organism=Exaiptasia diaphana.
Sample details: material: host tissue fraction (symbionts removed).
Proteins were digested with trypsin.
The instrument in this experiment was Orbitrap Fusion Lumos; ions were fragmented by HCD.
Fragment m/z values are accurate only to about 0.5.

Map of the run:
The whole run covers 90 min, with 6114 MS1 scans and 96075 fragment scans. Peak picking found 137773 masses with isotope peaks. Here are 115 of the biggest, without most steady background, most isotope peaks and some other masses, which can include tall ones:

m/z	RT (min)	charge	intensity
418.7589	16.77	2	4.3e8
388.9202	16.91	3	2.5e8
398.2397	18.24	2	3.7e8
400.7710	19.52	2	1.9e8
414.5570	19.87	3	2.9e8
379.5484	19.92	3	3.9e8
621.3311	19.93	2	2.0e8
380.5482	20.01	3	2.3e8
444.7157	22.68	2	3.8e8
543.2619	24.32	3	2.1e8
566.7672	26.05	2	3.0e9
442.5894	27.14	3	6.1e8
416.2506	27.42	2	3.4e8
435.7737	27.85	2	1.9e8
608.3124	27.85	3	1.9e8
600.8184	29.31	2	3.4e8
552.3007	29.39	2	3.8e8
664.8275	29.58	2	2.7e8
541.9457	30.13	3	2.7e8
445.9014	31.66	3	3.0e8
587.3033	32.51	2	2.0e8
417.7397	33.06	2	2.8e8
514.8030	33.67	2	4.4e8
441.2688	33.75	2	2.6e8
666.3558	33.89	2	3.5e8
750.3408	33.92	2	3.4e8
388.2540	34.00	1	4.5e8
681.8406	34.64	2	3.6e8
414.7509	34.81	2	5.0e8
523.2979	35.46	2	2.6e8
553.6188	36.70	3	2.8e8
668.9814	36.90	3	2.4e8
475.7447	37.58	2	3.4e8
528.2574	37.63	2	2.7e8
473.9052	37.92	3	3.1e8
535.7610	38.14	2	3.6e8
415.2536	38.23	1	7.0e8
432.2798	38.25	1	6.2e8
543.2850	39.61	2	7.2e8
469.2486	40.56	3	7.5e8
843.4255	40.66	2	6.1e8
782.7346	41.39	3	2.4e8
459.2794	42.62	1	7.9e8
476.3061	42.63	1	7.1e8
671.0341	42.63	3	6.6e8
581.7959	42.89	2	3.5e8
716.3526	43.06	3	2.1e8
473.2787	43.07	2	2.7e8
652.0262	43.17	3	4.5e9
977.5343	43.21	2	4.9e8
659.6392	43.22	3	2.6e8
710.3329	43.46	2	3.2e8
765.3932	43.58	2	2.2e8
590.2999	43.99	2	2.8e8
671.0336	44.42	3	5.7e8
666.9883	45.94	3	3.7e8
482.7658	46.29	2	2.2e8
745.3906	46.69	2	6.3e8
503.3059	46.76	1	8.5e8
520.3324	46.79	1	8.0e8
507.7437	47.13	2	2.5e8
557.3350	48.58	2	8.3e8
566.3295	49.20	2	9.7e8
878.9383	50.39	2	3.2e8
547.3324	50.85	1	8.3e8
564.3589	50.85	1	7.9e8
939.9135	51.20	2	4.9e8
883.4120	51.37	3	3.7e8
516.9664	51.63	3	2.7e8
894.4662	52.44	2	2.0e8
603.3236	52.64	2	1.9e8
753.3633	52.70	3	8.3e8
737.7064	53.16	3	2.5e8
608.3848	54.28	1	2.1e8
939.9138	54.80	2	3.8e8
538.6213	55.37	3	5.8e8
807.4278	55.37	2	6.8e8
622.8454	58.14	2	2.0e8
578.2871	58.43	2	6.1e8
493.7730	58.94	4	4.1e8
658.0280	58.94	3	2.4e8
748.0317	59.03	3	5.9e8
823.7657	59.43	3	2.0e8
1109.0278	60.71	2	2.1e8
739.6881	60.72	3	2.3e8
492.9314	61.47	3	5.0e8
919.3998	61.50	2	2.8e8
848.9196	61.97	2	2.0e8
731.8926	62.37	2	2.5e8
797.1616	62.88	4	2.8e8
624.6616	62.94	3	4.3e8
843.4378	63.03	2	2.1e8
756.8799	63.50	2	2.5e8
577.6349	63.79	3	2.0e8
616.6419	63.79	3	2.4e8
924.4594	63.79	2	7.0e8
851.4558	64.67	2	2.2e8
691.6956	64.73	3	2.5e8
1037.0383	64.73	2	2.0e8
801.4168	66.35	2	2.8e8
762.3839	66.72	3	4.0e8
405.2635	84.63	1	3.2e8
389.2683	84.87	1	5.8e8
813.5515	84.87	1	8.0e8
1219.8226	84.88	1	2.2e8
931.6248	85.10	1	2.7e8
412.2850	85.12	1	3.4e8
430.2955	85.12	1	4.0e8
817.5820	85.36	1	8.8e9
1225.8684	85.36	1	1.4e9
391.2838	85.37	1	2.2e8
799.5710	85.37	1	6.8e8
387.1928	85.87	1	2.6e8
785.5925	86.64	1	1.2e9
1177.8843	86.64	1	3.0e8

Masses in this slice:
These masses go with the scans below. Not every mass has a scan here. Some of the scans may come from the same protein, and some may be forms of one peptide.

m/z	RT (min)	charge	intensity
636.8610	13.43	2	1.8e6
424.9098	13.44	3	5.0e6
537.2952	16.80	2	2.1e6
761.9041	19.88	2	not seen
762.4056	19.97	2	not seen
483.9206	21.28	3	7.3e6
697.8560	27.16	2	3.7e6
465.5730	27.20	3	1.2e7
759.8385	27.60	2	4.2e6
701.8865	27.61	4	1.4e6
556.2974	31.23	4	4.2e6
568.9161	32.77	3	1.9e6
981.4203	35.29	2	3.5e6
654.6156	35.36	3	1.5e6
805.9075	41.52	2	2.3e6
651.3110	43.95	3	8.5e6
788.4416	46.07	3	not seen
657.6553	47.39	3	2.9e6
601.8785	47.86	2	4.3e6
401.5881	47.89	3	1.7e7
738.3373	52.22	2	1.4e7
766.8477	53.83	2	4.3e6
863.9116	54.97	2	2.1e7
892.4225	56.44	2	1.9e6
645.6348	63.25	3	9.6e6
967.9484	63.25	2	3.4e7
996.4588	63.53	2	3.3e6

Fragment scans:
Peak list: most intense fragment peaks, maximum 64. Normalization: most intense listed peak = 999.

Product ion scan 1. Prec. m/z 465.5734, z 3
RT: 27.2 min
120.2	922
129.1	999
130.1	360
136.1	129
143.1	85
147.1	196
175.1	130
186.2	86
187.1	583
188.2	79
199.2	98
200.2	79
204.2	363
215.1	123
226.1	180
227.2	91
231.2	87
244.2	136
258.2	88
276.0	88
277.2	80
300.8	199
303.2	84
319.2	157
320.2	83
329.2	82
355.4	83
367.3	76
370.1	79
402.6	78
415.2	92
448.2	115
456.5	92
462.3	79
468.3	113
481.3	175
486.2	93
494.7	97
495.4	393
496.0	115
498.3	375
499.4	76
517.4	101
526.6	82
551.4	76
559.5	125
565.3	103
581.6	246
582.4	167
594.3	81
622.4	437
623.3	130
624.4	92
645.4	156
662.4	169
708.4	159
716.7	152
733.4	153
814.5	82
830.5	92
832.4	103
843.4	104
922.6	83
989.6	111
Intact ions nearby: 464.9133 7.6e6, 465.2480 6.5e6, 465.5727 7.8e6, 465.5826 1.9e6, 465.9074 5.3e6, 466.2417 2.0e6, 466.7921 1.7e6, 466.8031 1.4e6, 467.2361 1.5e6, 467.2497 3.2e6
Ions assigned: {"y1": 147.1, "y2": 204.2, "y3": 319.2, "y5": 565.3, "y6": 622.4, "b2": 226.1, "b5": 498.3, "b6": 645.4, "b8": 830.5, "y1-H2O": 129.1, "y2-H2O": 186.2, "y2-NH3": 187.1, "y4-H2O": 448.2, "y7-NH3": 733.4, "b5-NH3": 481.3, "imm. F": 120.2, "b5 iso1": 499.4, "y6 iso1": 623.3}
Top hit: KPTGNFQGVFDGK
Estimated confidence: 99%
Source protein: Calnexin (A0A913YSJ0)

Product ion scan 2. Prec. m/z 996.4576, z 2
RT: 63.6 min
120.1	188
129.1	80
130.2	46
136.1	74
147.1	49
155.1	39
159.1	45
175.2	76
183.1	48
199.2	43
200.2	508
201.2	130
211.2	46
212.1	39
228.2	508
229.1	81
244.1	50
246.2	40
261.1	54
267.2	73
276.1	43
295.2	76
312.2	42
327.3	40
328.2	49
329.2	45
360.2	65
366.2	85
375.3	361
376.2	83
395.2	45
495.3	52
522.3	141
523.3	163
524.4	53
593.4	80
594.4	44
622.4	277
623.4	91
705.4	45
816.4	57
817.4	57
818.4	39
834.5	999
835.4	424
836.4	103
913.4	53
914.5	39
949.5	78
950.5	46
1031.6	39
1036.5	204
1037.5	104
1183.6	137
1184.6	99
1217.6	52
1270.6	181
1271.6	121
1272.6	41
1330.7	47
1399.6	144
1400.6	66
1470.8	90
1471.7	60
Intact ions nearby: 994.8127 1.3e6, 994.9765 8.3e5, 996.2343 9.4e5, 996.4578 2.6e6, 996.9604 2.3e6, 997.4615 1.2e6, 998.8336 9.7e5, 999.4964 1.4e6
Ions assigned: {"y1": 175.2, "y2": 246.2, "y3": 360.2, "y4": 523.3, "y5": 622.4, "y7": 834.5, "y8": 949.5, "y9": 1036.5, "y10": 1183.6, "y11": 1270.6, "y12": 1399.6, "y13": 1470.8, "b1": 129.1, "b2": 228.2, "b3": 375.3, "b4": 522.3, "b5": 593.4, "y7-H2O": 816.4, "y7-NH3": 817.4, "b2-NH3": 211.2, "a2": 200.2, "imm. F": 120.1, "imm. Y": 136.1, "b3 iso1": 376.2, "y4 iso1": 524.4, "y5 iso1": 623.4, "y7-NH3 iso1": 818.4, "y7 iso1": 835.4, "y8 iso1": 950.5, "y9 iso1": 1037.5, "y10 iso1": 1184.6, "y11 iso1": 1271.6, "y12 iso1": 1400.6, "y13 iso1": 1471.7}
Top hit: [+57.0215]-AVFFAESFSDPDVYNAR
Estimated confidence: 90%
Source protein: Calnexin (A0A913YSJ0)

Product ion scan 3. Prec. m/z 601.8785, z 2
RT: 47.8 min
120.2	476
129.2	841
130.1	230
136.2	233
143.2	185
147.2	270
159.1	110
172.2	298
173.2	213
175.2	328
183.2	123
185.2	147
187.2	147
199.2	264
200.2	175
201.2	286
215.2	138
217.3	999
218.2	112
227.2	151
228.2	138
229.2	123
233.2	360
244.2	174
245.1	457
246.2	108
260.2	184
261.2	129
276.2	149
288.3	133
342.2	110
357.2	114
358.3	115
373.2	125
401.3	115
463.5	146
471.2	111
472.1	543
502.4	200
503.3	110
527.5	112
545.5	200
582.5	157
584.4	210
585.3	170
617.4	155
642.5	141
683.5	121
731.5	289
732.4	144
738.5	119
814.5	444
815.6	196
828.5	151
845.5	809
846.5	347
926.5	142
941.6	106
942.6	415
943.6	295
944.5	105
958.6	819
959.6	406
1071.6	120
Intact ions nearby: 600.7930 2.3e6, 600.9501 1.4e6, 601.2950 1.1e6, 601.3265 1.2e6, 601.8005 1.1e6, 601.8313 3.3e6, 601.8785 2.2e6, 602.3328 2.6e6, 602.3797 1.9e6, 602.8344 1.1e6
Ions assigned: {"y1": 147.2, "y2": 260.2, "y6": 642.5, "y8": 814.5, "y9": 942.6, "y9++": 472.1, "y10++": 545.5, "b2": 261.2, "b7": 731.5, "y1-H2O": 129.2, "y3-NH3": 342.2, "y10-H2O": 1071.6, "b9-NH3": 926.5, "a2": 233.2, "imm. F": 120.2, "b7 iso1": 732.4, "y8 iso1": 815.6}
Top hit: LFKGDLGLVLK
Estimated confidence: 99%
Source protein: Calnexin (A0A913YSJ0)

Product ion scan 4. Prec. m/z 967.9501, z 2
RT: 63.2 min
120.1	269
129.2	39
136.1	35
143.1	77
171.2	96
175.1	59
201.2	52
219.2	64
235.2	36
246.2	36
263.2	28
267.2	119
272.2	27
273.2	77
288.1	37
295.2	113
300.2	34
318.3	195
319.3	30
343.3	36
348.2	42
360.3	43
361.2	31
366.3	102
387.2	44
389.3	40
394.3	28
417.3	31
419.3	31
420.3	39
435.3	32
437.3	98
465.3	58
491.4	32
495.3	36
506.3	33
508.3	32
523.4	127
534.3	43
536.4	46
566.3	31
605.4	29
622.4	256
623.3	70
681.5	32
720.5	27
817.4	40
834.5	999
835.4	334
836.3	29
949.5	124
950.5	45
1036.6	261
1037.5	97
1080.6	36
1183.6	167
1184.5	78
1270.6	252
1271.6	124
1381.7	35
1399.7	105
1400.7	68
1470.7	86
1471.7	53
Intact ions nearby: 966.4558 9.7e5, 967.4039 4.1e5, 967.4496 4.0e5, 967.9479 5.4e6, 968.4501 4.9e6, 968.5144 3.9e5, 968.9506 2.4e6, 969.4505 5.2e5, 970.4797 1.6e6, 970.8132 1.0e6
Compared with scan 2, this peptide measures about 57.01 Da lighter. Recurring here: scan 2's y5, y7, y8, y9, y10, y11, y12 and y13. Moved by the same mass: that scan's b2 to 171.2, b3 to 318.3, b4 to 465.3, b5 to 536.4.
Ions assigned: {"y1": 175.1, "y2": 246.2, "y3": 360.3, "y4": 523.4, "y5": 622.4, "y7": 834.5, "y8": 949.5, "y9": 1036.6, "y10": 1183.6, "y11": 1270.6, "y12": 1399.7, "y13": 1470.7, "b2": 171.2, "b3": 318.3, "b4": 465.3, "b5": 536.4, "y3-NH3": 343.3, "y4-NH3": 506.3, "y5-NH3": 605.4, "y6-NH3": 720.5, "y7-NH3": 817.4, "y12-H2O": 1381.7, "b3-H2O": 300.2, "a2": 143.1, "a4": 437.3, "a5": 508.3, "imm. F": 120.1, "imm. Y": 136.1, "y5 iso1": 623.3, "y7 iso1": 835.4, "y8 iso1": 950.5, "y9 iso1": 1037.5, "y10 iso1": 1184.5, "y11 iso1": 1271.6, "y12 iso1": 1400.7, "y13 iso1": 1471.7}
Top hit: AVFFAESFSDPDVYNAR
Estimated confidence: 99%
Source protein: Calnexin (A0A913YSJ0)

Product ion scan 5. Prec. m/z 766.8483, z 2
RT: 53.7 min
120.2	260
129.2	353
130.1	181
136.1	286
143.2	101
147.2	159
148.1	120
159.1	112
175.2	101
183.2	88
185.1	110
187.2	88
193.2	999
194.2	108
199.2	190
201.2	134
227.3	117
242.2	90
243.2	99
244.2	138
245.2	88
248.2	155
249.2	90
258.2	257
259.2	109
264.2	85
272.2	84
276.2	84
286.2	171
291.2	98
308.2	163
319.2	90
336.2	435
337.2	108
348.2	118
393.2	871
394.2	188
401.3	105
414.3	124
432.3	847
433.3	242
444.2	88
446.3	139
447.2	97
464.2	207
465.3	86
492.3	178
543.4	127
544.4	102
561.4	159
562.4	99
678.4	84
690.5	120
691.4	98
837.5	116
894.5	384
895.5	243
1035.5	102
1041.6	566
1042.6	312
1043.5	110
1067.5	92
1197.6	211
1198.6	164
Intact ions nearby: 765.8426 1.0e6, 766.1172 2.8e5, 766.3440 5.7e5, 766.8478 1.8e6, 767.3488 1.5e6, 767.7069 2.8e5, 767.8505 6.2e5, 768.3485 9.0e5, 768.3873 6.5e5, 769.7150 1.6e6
Ions assigned: {"y1": 147.2, "y2": 248.2, "y4": 432.3, "y5": 561.4, "y6": 690.5, "y7": 837.5, "y8": 894.5, "y9": 1041.6, "y11": 1197.6, "b2": 336.2, "b3": 393.2, "b4": 492.3, "y1-H2O": 129.2, "y4-H2O": 414.3, "y5-H2O": 543.4, "b6-H2O": 678.4, "a1": 193.2, "a2": 308.2, "a4": 464.2, "imm. F": 120.2, "imm. Y": 136.1, "b3 iso1": 394.2, "y4 iso1": 433.3, "y8 iso1": 895.5, "y9 iso1": 1042.6}
Top hit: [+57.0215]-YDGVFGFEEPSTK
Estimated confidence: 65%
Close rivals: YD[+57.0215]GVFGFEEPSTK, probability 5%; another sequence or form, probability 30%
The doubt is over which residue is modified.
Source protein: Calnexin (A0A913YSJ0), if the peptide is right

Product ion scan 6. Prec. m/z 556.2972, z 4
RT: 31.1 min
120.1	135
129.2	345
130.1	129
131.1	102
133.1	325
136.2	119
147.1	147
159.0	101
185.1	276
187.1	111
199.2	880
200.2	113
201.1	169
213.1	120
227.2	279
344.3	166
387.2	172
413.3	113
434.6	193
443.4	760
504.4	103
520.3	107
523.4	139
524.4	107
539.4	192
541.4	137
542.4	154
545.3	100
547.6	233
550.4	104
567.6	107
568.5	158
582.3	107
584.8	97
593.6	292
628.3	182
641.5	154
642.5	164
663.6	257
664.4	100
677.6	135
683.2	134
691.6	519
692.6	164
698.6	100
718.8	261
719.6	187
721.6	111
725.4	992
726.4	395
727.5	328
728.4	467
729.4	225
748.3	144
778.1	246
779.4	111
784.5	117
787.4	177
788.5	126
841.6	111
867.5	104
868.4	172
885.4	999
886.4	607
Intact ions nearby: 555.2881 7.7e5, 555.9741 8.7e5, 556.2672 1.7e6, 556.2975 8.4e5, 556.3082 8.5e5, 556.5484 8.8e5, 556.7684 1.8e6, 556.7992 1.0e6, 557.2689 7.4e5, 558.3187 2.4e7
Ions assigned: {"y1": 147.1, "y3": 413.3, "y4": 542.4, "y5": 641.5, "y6": 728.4, "y7": 841.6, "y13++": 778.1, "b5": 539.4, "b10++": 593.6, "b12++": 691.6, "y1-H2O": 129.2, "b7-H2O": 779.4, "imm. Y": 136.2, "y6 iso1": 729.4}
Top hit: KPAEIEEYKPPVISVEHEK
Estimated confidence: 99%
Source protein: Calnexin (A0A913YSJ0)

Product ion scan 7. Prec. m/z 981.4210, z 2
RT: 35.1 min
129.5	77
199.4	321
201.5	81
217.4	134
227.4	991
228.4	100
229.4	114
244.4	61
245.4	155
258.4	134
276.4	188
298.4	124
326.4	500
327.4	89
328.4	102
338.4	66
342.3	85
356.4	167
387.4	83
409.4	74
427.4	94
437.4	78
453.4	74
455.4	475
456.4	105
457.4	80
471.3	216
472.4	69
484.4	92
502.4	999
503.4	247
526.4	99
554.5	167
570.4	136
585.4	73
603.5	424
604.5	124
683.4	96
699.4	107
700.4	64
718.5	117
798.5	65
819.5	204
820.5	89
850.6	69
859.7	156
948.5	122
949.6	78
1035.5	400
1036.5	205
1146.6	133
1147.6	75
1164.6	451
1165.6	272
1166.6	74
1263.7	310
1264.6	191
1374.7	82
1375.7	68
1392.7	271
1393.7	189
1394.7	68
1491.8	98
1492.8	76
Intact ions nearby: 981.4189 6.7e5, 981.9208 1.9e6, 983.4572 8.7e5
Ions assigned: {"y2": 276.4, "y4": 502.4, "y5": 603.5, "y6": 718.5, "y7": 819.5, "y8": 948.5, "y9": 1035.5, "y10": 1164.6, "y11": 1263.7, "y12": 1392.7, "y13": 1491.8, "y15++": 859.7, "b2": 245.4, "b3": 342.3, "b4": 471.3, "b5": 570.4, "b6": 699.4, "b7": 798.5, "y3-H2O": 387.4, "y4-H2O": 484.4, "y5-H2O": 585.4, "y10-H2O": 1146.6, "y12-H2O": 1374.7, "y15-H2O++": 850.6, "b4-H2O": 453.4, "b4 iso1": 472.4, "y4 iso1": 503.4, "y5 iso1": 604.5, "y7 iso1": 820.5, "y8 iso1": 949.6, "y9 iso1": 1036.5, "y10 iso1": 1165.6, "y11 iso1": 1264.6, "y12 iso1": 1393.7, "y13 iso1": 1492.8}
Top hit: DEPEVEVESETDTPEEK
Estimated confidence: 99%
Source protein: Calnexin (A0A913YSJ0)

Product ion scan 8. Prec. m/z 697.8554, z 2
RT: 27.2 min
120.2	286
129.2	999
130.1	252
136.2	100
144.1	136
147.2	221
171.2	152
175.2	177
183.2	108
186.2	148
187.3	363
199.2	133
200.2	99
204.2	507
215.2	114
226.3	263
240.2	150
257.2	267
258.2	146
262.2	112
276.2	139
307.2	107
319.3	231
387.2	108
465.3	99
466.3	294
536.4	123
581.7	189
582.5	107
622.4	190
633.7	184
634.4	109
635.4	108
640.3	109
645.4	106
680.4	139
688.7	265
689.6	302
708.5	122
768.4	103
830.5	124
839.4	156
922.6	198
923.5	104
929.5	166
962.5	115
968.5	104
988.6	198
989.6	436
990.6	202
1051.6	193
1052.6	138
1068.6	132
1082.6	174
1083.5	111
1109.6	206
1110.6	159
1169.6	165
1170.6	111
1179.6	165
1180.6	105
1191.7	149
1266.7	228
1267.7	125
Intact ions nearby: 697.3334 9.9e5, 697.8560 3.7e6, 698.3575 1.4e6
Same neutral mass as scan 1, at another charge and at about the same time. Shared peaks include scan 1's b2, b6, b8, y1, y2, y3 and y6.
Ions assigned: {"y1": 147.2, "y2": 204.2, "y3": 319.3, "y4": 466.3, "y6": 622.4, "y10": 1068.6, "y11": 1169.6, "y12": 1266.7, "b2": 226.3, "b6": 645.4, "b8": 830.5, "b9": 929.5, "b11": 1191.7, "y1-H2O": 129.2, "y2-H2O": 186.2, "y2-NH3": 187.3, "y10-NH3": 1051.6, "imm. F": 120.2, "y10-NH3 iso1": 1052.6, "y11 iso1": 1170.6, "y12 iso1": 1267.7}
Top hit: KPTGNFQGVFDGK
Estimated confidence: 99%
Source protein: Calnexin (A0A913YSJ0)

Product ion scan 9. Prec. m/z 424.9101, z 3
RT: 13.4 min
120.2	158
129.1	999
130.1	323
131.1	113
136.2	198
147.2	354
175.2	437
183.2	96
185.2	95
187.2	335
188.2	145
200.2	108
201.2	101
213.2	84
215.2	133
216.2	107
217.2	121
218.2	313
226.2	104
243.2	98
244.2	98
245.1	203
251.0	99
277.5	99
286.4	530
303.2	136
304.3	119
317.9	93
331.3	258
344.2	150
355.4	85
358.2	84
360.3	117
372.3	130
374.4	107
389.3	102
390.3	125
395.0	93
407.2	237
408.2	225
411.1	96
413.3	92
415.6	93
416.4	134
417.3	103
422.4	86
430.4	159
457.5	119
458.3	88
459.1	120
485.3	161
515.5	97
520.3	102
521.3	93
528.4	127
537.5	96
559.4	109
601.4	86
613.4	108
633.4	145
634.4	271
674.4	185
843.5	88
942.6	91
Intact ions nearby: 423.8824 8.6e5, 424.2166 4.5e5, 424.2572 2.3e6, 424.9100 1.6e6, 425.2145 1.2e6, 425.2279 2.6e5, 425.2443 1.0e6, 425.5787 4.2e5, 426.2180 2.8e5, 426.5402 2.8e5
Ions assigned: {"y1": 147.2, "y2": 218.2, "y3": 331.3, "y4": 430.4, "y5": 559.4, "y6": 674.4, "y10++": 537.5, "y11++": 601.4, "b2": 200.2, "b8": 843.5, "b8++": 422.4, "b9": 942.6, "y1-H2O": 129.1, "b2-NH3": 183.2, "y4-NH3 or b8-H2O++": 413.3, "b10++ or y10-H2O++": 528.4}
Top hit: AKKDGVDEVIAK
Estimated confidence: 99%
Source protein: Calnexin (A0A913YSJ0)

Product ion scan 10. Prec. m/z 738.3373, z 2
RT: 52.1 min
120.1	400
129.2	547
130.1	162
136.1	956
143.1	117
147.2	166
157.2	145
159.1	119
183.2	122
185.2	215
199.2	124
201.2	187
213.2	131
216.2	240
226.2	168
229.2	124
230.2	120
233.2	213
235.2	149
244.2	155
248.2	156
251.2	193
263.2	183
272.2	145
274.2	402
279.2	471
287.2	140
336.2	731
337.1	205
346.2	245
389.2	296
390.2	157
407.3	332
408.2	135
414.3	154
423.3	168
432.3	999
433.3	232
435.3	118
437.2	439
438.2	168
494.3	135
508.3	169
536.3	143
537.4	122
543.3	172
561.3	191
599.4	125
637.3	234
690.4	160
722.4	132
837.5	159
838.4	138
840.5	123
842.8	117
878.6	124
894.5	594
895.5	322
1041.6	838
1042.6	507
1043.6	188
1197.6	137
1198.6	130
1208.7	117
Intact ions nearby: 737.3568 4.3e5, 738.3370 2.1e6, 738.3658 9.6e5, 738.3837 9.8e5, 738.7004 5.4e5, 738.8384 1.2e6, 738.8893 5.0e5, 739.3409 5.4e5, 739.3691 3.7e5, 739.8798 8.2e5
Ions assigned: {"y1": 147.2, "y2": 248.2, "y4": 432.3, "y5": 561.3, "y6": 690.4, "y7": 837.5, "y8": 894.5, "y9": 1041.6, "y11": 1197.6, "y11++": 599.4, "b2": 279.2, "b3": 336.2, "b4": 435.3, "y1-H2O": 129.2, "y4-H2O": 414.3, "y5-H2O": 543.3, "a2": 251.2, "a4": 407.3, "imm. F": 120.1, "y4 iso1": 433.3, "y8 iso1": 895.5, "y9 iso1": 1042.6, "y11 iso1": 1198.6}
Top hit: YDGVFGFEEPSTK
Estimated confidence: 99%
Source protein: Calnexin (A0A913YSJ0)

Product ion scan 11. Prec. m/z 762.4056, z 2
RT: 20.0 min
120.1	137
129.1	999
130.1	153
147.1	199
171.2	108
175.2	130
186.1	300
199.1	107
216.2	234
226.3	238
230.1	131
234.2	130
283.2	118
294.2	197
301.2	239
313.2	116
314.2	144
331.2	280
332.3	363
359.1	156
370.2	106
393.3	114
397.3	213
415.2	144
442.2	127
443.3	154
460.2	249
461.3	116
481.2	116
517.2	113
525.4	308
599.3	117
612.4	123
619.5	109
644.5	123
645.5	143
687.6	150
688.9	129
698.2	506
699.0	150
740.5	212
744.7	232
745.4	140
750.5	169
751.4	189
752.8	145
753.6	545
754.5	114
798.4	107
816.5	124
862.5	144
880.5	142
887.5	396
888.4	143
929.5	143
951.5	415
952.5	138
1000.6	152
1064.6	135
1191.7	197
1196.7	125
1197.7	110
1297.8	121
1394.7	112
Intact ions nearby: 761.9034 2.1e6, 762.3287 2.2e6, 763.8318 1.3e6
Ions assigned: {"y1": 147.1, "y3": 332.3, "y7": 750.5, "y11": 1196.7, "y12": 1297.8, "y13": 1394.7, "y13++": 698.2, "b2": 226.3, "b6": 645.5, "b9": 929.5, "b11": 1191.7, "y1-H2O": 129.1, "y3-H2O": 314.2, "b5-NH3": 481.2, "b13++ or y13-H2O++": 688.9, "p-H2O++": 752.8, "imm. F": 120.1, "y11 iso1": 1197.7}
Top hit: KPTGNFQGVFDGKK selected as M+1
Estimated confidence: 99%
Source protein: Calnexin (A0A913YSJ0)

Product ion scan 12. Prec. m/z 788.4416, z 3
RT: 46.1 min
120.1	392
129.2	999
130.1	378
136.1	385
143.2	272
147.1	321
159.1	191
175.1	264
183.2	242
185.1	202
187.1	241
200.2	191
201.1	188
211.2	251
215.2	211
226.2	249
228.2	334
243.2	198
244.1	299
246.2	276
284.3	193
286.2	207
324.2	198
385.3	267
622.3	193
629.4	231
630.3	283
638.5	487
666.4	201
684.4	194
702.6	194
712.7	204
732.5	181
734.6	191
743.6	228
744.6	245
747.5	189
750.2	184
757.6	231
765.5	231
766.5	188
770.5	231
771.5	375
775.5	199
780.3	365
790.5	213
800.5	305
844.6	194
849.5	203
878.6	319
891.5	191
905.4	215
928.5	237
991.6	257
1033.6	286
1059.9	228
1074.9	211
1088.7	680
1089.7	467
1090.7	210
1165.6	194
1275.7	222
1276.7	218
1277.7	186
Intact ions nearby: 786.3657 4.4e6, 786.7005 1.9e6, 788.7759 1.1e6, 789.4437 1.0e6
Ions assigned: {"y1": 147.1, "y2": 246.2, "y5": 666.4, "y6": 765.5, "y7": 878.6, "y8": 991.6, "y9": 1088.7, "y17+++": 712.7, "b3": 385.3, "b5": 629.4, "b6": 757.6, "b8": 1033.6, "b10": 1275.7, "b10++": 638.5, "b12++": 743.6, "b14++": 849.5, "b17++": 1059.9, "y1-H2O": 129.2, "y2-H2O": 228.2, "y6-H2O": 747.5, "b2-H2O": 211.2, "b12-H2O++": 734.6, "imm. F": 120.1, "imm. Y": 136.1, "y9 iso1": 1089.7, "b10 iso1": 1276.7}
Top hit: LDRPFKFENKPLIVQYEVK
Estimated confidence: 99%
Source protein: Calnexin (A0A913YSJ0)

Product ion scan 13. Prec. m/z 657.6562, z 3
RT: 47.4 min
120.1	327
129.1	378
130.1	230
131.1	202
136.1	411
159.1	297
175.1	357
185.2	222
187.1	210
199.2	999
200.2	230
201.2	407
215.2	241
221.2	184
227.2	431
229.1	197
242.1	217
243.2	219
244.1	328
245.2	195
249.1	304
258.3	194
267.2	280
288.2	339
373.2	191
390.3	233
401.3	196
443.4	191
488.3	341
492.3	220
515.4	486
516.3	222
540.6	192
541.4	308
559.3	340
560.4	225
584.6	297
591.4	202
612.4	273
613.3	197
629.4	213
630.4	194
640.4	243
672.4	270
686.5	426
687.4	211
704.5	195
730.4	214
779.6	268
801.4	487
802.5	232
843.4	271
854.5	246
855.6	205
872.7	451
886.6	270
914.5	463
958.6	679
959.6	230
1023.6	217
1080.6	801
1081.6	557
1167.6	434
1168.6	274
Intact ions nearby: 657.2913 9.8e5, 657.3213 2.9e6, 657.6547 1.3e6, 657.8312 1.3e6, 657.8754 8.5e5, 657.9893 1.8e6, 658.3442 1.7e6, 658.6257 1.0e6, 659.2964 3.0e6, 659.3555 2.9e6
Ions assigned: {"y1": 175.1, "y3": 390.3, "y7": 854.5, "y8++": 492.3, "y9": 1080.6, "y9++": 540.6, "y10": 1167.6, "y10++": 584.6, "y12++": 686.5, "y14++": 779.6, "y16++": 872.7, "b2": 227.2, "y3-NH3": 373.2, "a2": 199.2, "imm. F": 120.1, "y9 iso1": 1081.6, "y10 iso1": 1168.6}
Top hit: LIADGEGFSPETFTDKSR selected as M+1
Estimated confidence: 99%
Source protein: Calnexin (A0A913YSJ0)

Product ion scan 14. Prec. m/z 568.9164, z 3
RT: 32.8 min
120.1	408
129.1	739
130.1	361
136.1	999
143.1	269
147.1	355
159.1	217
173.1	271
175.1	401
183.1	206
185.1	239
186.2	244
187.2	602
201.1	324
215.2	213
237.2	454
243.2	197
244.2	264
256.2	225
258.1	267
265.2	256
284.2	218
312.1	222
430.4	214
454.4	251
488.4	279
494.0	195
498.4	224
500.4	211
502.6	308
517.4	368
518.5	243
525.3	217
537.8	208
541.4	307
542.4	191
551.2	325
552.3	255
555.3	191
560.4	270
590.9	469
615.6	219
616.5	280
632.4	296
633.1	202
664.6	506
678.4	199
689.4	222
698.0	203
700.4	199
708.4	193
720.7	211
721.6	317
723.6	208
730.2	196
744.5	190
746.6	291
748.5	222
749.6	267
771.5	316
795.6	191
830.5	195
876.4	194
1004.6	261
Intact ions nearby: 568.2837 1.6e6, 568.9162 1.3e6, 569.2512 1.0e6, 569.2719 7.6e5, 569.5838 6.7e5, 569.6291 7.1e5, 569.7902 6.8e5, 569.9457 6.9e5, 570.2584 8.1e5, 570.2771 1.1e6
Ions assigned: {"y1": 175.1, "y9++": 517.4, "y10++": 590.9, "y11++": 664.6, "y12++": 720.7, "y13++": 771.5, "b2": 265.2, "b4": 525.3, "b10++": 615.6, "b12++": 708.4, "a2": 237.2, "imm. F": 120.1, "imm. Y": 136.1}
Top hit: YTIM[+15.9949]FGPDKC[+57.0215]GEDR
Estimated confidence: 99%
Source protein: Calnexin (A0A913YSJ0)

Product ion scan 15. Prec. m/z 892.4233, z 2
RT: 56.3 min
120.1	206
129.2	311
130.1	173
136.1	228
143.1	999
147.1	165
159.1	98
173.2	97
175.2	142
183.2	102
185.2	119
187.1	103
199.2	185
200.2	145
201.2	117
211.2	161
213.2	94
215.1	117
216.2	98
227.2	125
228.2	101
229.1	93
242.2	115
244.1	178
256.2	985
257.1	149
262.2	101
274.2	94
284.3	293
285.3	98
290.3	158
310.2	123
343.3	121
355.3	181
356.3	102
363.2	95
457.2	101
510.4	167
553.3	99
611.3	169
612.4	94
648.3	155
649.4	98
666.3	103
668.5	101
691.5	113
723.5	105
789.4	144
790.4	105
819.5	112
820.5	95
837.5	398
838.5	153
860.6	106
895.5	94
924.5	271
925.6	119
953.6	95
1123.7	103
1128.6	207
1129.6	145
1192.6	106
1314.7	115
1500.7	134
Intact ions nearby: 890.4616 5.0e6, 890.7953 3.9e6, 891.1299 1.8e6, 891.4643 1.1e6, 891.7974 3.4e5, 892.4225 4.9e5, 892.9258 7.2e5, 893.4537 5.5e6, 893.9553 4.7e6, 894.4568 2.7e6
Ions assigned: {"y1": 147.1, "y2": 262.2, "y3": 363.2, "y4": 510.4, "y5": 611.3, "y7": 837.5, "y8": 924.5, "y10": 1128.6, "y12": 1314.7, "y14": 1500.7, "b2": 284.3, "b3": 355.3, "b8": 860.6, "y1-H2O": 129.2, "y2-H2O": 244.1, "a1": 143.1, "a2": 256.2, "imm. F": 120.1, "y7 iso1": 838.5, "y8 iso1": 925.6, "y10 iso1": 1129.6}
Top hit: [+57.0215]-LIADGEGFSPETFTDK
Estimated confidence: 65%
Close rivals: another sequence or form, probability 35%
Source protein: Calnexin (A0A913YSJ0), if the peptide is right

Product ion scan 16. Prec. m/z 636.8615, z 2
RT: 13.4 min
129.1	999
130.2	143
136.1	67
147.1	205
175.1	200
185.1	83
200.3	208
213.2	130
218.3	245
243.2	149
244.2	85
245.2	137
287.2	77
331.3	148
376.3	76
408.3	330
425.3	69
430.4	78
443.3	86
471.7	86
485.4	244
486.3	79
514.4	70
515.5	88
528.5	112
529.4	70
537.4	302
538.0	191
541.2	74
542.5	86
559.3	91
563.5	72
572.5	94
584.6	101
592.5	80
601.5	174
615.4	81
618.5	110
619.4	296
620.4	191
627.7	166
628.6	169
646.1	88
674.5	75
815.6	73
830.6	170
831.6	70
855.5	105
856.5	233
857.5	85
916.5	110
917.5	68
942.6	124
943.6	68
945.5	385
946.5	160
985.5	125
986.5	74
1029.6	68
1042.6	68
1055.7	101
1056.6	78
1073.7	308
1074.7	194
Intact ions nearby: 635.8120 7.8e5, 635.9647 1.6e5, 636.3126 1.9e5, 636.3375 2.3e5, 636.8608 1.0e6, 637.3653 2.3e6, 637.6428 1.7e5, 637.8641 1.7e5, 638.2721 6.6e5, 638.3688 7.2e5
The same neutral mass as scan 9, in a different charge state and at about the same time. Recurring here: that scan's y1, y2, y3, y4, y5, y6, y10++ and y11++.
Ions assigned: {"y1": 147.1, "y2": 218.3, "y3": 331.3, "y4": 430.4, "y5": 559.3, "y6": 674.5, "y8": 830.6, "y9": 945.5, "y10": 1073.7, "y10++": 537.4, "y11++": 601.5, "b2": 200.3, "b4": 443.3, "b9": 942.6, "b10": 1055.7, "y1-H2O": 129.1, "y11-H2O++": 592.5, "b4-H2O": 425.3, "b10++ or y10-H2O++": 528.5, "y8 iso1": 831.6, "b9 iso1": 943.6, "y9 iso1": 946.5, "y10 iso1": 1074.7}
Top hit: AKKDGVDEVIAK
Estimated confidence: 99%
Source protein: Calnexin (A0A913YSJ0)

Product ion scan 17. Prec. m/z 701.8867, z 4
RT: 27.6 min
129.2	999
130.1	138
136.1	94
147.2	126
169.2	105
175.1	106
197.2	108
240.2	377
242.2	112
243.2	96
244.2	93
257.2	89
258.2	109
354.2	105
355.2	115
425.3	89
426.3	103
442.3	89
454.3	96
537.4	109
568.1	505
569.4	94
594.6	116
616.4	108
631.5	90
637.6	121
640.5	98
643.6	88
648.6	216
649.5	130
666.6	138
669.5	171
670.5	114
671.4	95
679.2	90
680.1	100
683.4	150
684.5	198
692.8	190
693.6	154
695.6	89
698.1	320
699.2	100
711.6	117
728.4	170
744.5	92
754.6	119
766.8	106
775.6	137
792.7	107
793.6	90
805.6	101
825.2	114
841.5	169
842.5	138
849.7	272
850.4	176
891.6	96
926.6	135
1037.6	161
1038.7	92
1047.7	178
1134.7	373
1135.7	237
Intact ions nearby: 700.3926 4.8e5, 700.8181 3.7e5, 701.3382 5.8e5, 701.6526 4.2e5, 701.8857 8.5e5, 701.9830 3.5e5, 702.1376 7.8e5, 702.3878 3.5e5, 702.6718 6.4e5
Ions assigned: {"y1": 147.2, "y6": 728.4, "y7": 841.5, "y9": 1037.6, "y10": 1134.7, "y10++": 568.1, "y18++": 1047.7, "b2": 258.2, "b4": 454.3, "y1-H2O": 129.2, "b2-H2O": 240.2, "imm. Y": 136.1, "y10 iso1": 1135.7}
Top hit: EKPVKKPAEIEEYKPPVISVEHEK selected as M+1
Estimated confidence: 99%
Source protein: Calnexin (A0A913YSJ0)

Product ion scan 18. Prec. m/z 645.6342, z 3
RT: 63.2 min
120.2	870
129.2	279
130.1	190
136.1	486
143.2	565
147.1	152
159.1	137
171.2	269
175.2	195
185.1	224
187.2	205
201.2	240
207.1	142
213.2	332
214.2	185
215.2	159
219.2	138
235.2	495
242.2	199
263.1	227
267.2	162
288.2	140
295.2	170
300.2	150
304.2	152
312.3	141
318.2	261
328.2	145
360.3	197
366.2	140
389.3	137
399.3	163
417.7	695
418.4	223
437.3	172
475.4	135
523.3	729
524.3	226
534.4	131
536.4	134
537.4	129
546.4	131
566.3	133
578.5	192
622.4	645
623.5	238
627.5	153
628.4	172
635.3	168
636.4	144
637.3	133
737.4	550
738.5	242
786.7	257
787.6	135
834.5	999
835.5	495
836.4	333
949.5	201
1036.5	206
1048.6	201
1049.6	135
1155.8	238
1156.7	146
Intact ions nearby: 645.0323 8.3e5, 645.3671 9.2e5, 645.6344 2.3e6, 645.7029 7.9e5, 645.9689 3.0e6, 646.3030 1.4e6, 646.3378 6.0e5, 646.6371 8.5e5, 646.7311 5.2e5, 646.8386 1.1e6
The same neutral mass as scan 4, at another charge and at about the same time. Recurring here: that scan's b5, y1, y3, y4, y5, y7, y8 and y9.
Ions assigned: {"y1": 175.2, "y3": 360.3, "y4": 523.3, "y5": 622.4, "y6": 737.4, "y7": 834.5, "y7++": 417.7, "y8": 949.5, "y8++": 475.4, "y9": 1036.5, "b2": 171.2, "b3": 318.2, "b5": 536.4, "b3-H2O": 300.2, "a2": 143.2, "a4": 437.3, "imm. F": 120.2, "imm. Y": 136.1, "y4 iso1": 524.3, "y5 iso1": 623.5, "y6 iso1": 738.5, "y7 iso1": 835.5}
Top hit: AVFFAESFSDPDVYNAR
Estimated confidence: 99%
Source protein: Calnexin (A0A913YSJ0)

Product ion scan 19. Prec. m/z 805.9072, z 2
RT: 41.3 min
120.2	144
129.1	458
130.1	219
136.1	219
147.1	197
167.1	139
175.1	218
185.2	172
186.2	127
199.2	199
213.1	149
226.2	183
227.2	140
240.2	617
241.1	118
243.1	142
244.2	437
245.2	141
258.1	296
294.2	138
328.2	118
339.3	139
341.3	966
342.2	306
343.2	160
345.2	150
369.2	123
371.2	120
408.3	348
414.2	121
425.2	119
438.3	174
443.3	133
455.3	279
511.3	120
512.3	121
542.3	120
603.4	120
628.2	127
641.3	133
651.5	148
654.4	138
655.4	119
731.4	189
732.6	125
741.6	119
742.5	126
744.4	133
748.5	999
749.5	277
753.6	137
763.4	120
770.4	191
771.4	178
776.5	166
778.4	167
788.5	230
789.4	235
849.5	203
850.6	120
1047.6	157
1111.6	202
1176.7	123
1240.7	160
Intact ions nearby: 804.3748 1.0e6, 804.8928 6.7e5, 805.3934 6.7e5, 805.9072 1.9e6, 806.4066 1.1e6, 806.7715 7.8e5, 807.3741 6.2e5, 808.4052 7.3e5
Ions assigned: {"y1": 147.1, "y2": 244.2, "y3": 341.3, "y4": 455.3, "y6": 651.5, "y7": 748.5, "y8": 849.5, "y8++": 425.2, "y10": 1111.6, "y11": 1240.7, "b3": 258.1, "b4": 371.2, "y1-H2O": 129.1, "y2-H2O": 226.2, "y4-NH3": 438.3, "y7-NH3": 731.4, "b3-H2O": 240.2, "b7-H2O": 744.4, "y7 iso1": 749.5, "y8 iso1": 850.6}
Top hit: GSLLEDM[+15.9949]TPPVNPPK
Estimated confidence: 99%
Source protein: Calnexin (A0A913YSJ0)

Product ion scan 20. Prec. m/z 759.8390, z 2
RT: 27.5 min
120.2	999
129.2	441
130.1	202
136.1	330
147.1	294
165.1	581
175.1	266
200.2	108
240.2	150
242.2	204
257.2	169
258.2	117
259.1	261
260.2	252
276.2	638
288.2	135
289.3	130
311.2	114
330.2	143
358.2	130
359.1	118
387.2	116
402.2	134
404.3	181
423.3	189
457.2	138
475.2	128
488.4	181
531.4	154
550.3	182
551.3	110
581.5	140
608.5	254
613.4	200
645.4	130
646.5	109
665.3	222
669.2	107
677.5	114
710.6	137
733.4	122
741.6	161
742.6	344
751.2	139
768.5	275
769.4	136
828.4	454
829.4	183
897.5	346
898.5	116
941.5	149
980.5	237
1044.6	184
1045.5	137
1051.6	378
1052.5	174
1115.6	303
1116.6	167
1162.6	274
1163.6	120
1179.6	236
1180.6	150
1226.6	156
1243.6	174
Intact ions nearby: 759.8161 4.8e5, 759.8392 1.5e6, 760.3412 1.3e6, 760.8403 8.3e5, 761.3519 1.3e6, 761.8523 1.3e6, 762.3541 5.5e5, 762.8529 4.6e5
Ions assigned: {"y1": 147.1, "y3": 423.3, "y6": 608.5, "y7": 768.5, "y8": 897.5, "y9": 1044.6, "y10": 1115.6, "y11": 1243.6, "b2": 276.2, "b3": 404.3, "b4": 475.2, "y1-H2O": 129.2, "y2-H2O": 242.2, "y11-NH3": 1226.6, "b2-NH3": 259.1, "b3-NH3": 387.2, "b6-H2O": 733.4, "imm. Y": 136.1, "y7 iso1": 769.4, "y8 iso1": 898.5, "y9 iso1": 1045.5, "y10 iso1": 1116.6}
Top hit: FQQAM[+15.9949]EC[+57.0215]GGAYLK
Estimated confidence: 99%
Source protein: Calnexin (A0A913YSJ0)

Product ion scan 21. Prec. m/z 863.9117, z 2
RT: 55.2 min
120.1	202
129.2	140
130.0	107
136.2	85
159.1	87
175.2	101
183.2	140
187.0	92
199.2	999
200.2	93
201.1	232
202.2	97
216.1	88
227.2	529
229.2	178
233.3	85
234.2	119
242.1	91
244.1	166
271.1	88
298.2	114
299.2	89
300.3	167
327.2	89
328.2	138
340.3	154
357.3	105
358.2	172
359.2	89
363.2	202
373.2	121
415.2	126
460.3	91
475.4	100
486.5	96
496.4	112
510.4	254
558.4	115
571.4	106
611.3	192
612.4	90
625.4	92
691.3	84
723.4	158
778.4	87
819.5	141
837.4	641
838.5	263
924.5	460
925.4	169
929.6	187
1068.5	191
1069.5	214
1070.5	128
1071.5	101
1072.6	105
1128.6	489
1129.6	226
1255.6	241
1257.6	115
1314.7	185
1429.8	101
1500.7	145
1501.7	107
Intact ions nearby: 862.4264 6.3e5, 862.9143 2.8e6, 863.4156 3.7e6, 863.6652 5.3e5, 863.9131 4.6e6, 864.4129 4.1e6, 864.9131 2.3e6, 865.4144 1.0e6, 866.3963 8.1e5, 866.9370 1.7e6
Ions assigned: {"y3": 363.2, "y4": 510.4, "y5": 611.3, "y7": 837.4, "y8": 924.5, "y9": 1071.5, "y10": 1128.6, "y11": 1257.6, "y12": 1314.7, "y13": 1429.8, "y14": 1500.7, "b2": 227.2, "b3": 298.2, "y1-H2O": 129.2, "y6-NH3": 723.4, "y7-H2O": 819.5, "a2": 199.2, "a6": 571.4, "imm. F": 120.1, "y5 iso1": 612.4, "y7 iso1": 838.5, "y8 iso1": 925.4, "y10 iso1": 1129.6, "y14 iso1": 1501.7}
Top hit: LIADGEGFSPETFTDK
Estimated confidence: 99%
Source protein: Calnexin (A0A913YSJ0)

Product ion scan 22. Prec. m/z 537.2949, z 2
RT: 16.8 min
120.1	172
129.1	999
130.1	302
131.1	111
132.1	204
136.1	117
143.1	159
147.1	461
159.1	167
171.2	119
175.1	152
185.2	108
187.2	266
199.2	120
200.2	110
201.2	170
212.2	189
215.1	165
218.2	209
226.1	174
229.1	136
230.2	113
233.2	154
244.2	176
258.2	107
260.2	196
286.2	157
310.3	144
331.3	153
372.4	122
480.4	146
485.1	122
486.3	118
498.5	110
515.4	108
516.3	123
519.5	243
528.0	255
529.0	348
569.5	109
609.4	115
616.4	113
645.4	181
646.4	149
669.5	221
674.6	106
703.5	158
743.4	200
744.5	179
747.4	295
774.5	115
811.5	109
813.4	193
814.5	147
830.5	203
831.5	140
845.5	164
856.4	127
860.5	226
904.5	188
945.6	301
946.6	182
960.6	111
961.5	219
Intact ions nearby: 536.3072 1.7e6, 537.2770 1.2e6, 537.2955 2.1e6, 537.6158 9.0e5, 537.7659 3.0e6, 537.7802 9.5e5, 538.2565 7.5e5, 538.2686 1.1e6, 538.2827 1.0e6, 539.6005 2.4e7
Relative to scan 16, this peptide measures about 199.13 Da lighter. Recurring here: scan 16's y1, y2, y3, y6, y8 and y9. Moved by the same mass: that scan's b4 to 244.2 (b2 here), b9 to 743.4 (b7 here), b10 to 856.4 (b8 here).
Ions assigned: {"y1": 147.1, "y2": 218.2, "y3": 331.3, "y6": 674.6, "y8": 830.5, "y9": 945.6, "b2": 244.2, "b5": 515.4, "b7": 743.4, "b8": 856.4, "y1-H2O": 129.1, "y2-NH3": 201.2, "y8-NH3": 813.4, "b2-H2O": 226.1, "y8 iso1": 831.5, "y9 iso1": 946.6}
Top hit: KDGVDEVIAK
Estimated confidence: 99%
Source protein: Calnexin (A0A913YSJ0)

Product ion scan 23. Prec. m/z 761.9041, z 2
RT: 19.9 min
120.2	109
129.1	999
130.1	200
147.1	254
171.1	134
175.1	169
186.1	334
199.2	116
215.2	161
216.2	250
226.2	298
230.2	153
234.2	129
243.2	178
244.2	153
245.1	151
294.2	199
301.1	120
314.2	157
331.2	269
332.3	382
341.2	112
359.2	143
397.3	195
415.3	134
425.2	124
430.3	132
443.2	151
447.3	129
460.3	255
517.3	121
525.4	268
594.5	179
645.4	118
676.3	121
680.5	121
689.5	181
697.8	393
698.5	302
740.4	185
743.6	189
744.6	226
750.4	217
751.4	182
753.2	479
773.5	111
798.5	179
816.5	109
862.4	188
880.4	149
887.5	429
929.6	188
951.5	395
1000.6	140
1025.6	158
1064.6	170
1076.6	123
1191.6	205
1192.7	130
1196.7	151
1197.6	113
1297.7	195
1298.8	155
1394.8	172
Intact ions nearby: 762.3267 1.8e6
Against scan 1, this peptide measures about 128.10 Da heavier. The peaks in common include that scan's b2, b6 and y1. Moved by the same mass: that scan's y2 to 332.3 (y3 here), y3 to 447.3 (y4 here), y6 to 750.4 (y7 here).
Ions assigned: {"y1": 147.1, "y3": 332.3, "y4": 447.3, "y5": 594.5, "y7": 750.4, "y9": 1025.6, "y11": 1196.7, "y12": 1297.7, "y13": 1394.8, "y13++": 697.8, "b2": 226.2, "b6": 645.4, "b7": 773.5, "b9": 929.6, "b10": 1076.6, "b11": 1191.6, "y1-H2O": 129.1, "y3-H2O": 314.2, "y4-NH3": 430.3, "p-H2O++": 753.2, "imm. F": 120.2, "b11 iso1": 1192.7, "y11 iso1": 1197.6, "y12 iso1": 1298.8}
Top hit: KPTGNFQGVFDGKK
Estimated confidence: 99%
Source protein: Calnexin (A0A913YSJ0)

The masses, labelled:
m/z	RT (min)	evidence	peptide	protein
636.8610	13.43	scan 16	AKKDGVDEVIAK	Calnexin (A0A913YSJ0)
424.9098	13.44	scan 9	AKKDGVDEVIAK	Calnexin (A0A913YSJ0)
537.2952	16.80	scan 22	KDGVDEVIAK	Calnexin (A0A913YSJ0)
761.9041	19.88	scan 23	KPTGNFQGVFDGKK	Calnexin (A0A913YSJ0)
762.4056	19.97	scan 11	KPTGNFQGVFDGKK selected as M+1	Calnexin (A0A913YSJ0)
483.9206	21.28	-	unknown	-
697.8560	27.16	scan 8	KPTGNFQGVFDGK	Calnexin (A0A913YSJ0)
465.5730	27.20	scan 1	KPTGNFQGVFDGK	Calnexin (A0A913YSJ0)
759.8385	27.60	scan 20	FQQAM[+15.9949]EC[+57.0215]GGAYLK	Calnexin (A0A913YSJ0)
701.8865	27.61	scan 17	EKPVKKPAEIEEYKPPVISVEHEK selected as M+1	Calnexin (A0A913YSJ0)
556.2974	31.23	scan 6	KPAEIEEYKPPVISVEHEK	Calnexin (A0A913YSJ0)
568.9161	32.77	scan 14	YTIM[+15.9949]FGPDKC[+57.0215]GEDR	Calnexin (A0A913YSJ0)
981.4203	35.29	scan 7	DEPEVEVESETDTPEEK	Calnexin (A0A913YSJ0)
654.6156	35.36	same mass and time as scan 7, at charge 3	DEPEVEVESETDTPEEK	Calnexin (A0A913YSJ0)
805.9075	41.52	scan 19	GSLLEDM[+15.9949]TPPVNPPK	Calnexin (A0A913YSJ0)
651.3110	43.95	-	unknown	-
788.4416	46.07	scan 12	LDRPFKFENKPLIVQYEVK	Calnexin (A0A913YSJ0)
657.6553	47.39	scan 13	LIADGEGFSPETFTDKSR selected as M+1	Calnexin (A0A913YSJ0)
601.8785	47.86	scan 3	LFKGDLGLVLK	Calnexin (A0A913YSJ0)
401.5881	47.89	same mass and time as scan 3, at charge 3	LFKGDLGLVLK	Calnexin (A0A913YSJ0)
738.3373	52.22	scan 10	YDGVFGFEEPSTK	Calnexin (A0A913YSJ0)
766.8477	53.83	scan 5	[+57.0215]-YDGVFGFEEPSTK (uncertain)	Calnexin (A0A913YSJ0), if the peptide is right
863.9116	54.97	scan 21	LIADGEGFSPETFTDK	Calnexin (A0A913YSJ0)
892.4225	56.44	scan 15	[+57.0215]-LIADGEGFSPETFTDK (uncertain)	Calnexin (A0A913YSJ0), if the peptide is right
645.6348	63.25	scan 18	AVFFAESFSDPDVYNAR	Calnexin (A0A913YSJ0)
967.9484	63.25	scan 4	AVFFAESFSDPDVYNAR	Calnexin (A0A913YSJ0)
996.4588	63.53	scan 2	[+57.0215]-AVFFAESFSDPDVYNAR	Calnexin (A0A913YSJ0)

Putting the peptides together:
- Scans 1, 2, 3, 4, 6, 7, 8, 9, 10, 11, 12, 13, 14, 16, 17, 18, 19, 20, 21, 22 and 23: 16 peptides of Calnexin (A0A913YSJ0). These scans cover residues 39-96, 102-137, 149-212, 235-248 and 274-288 of its 594 residues. Scans 5 and 15 may belong here too.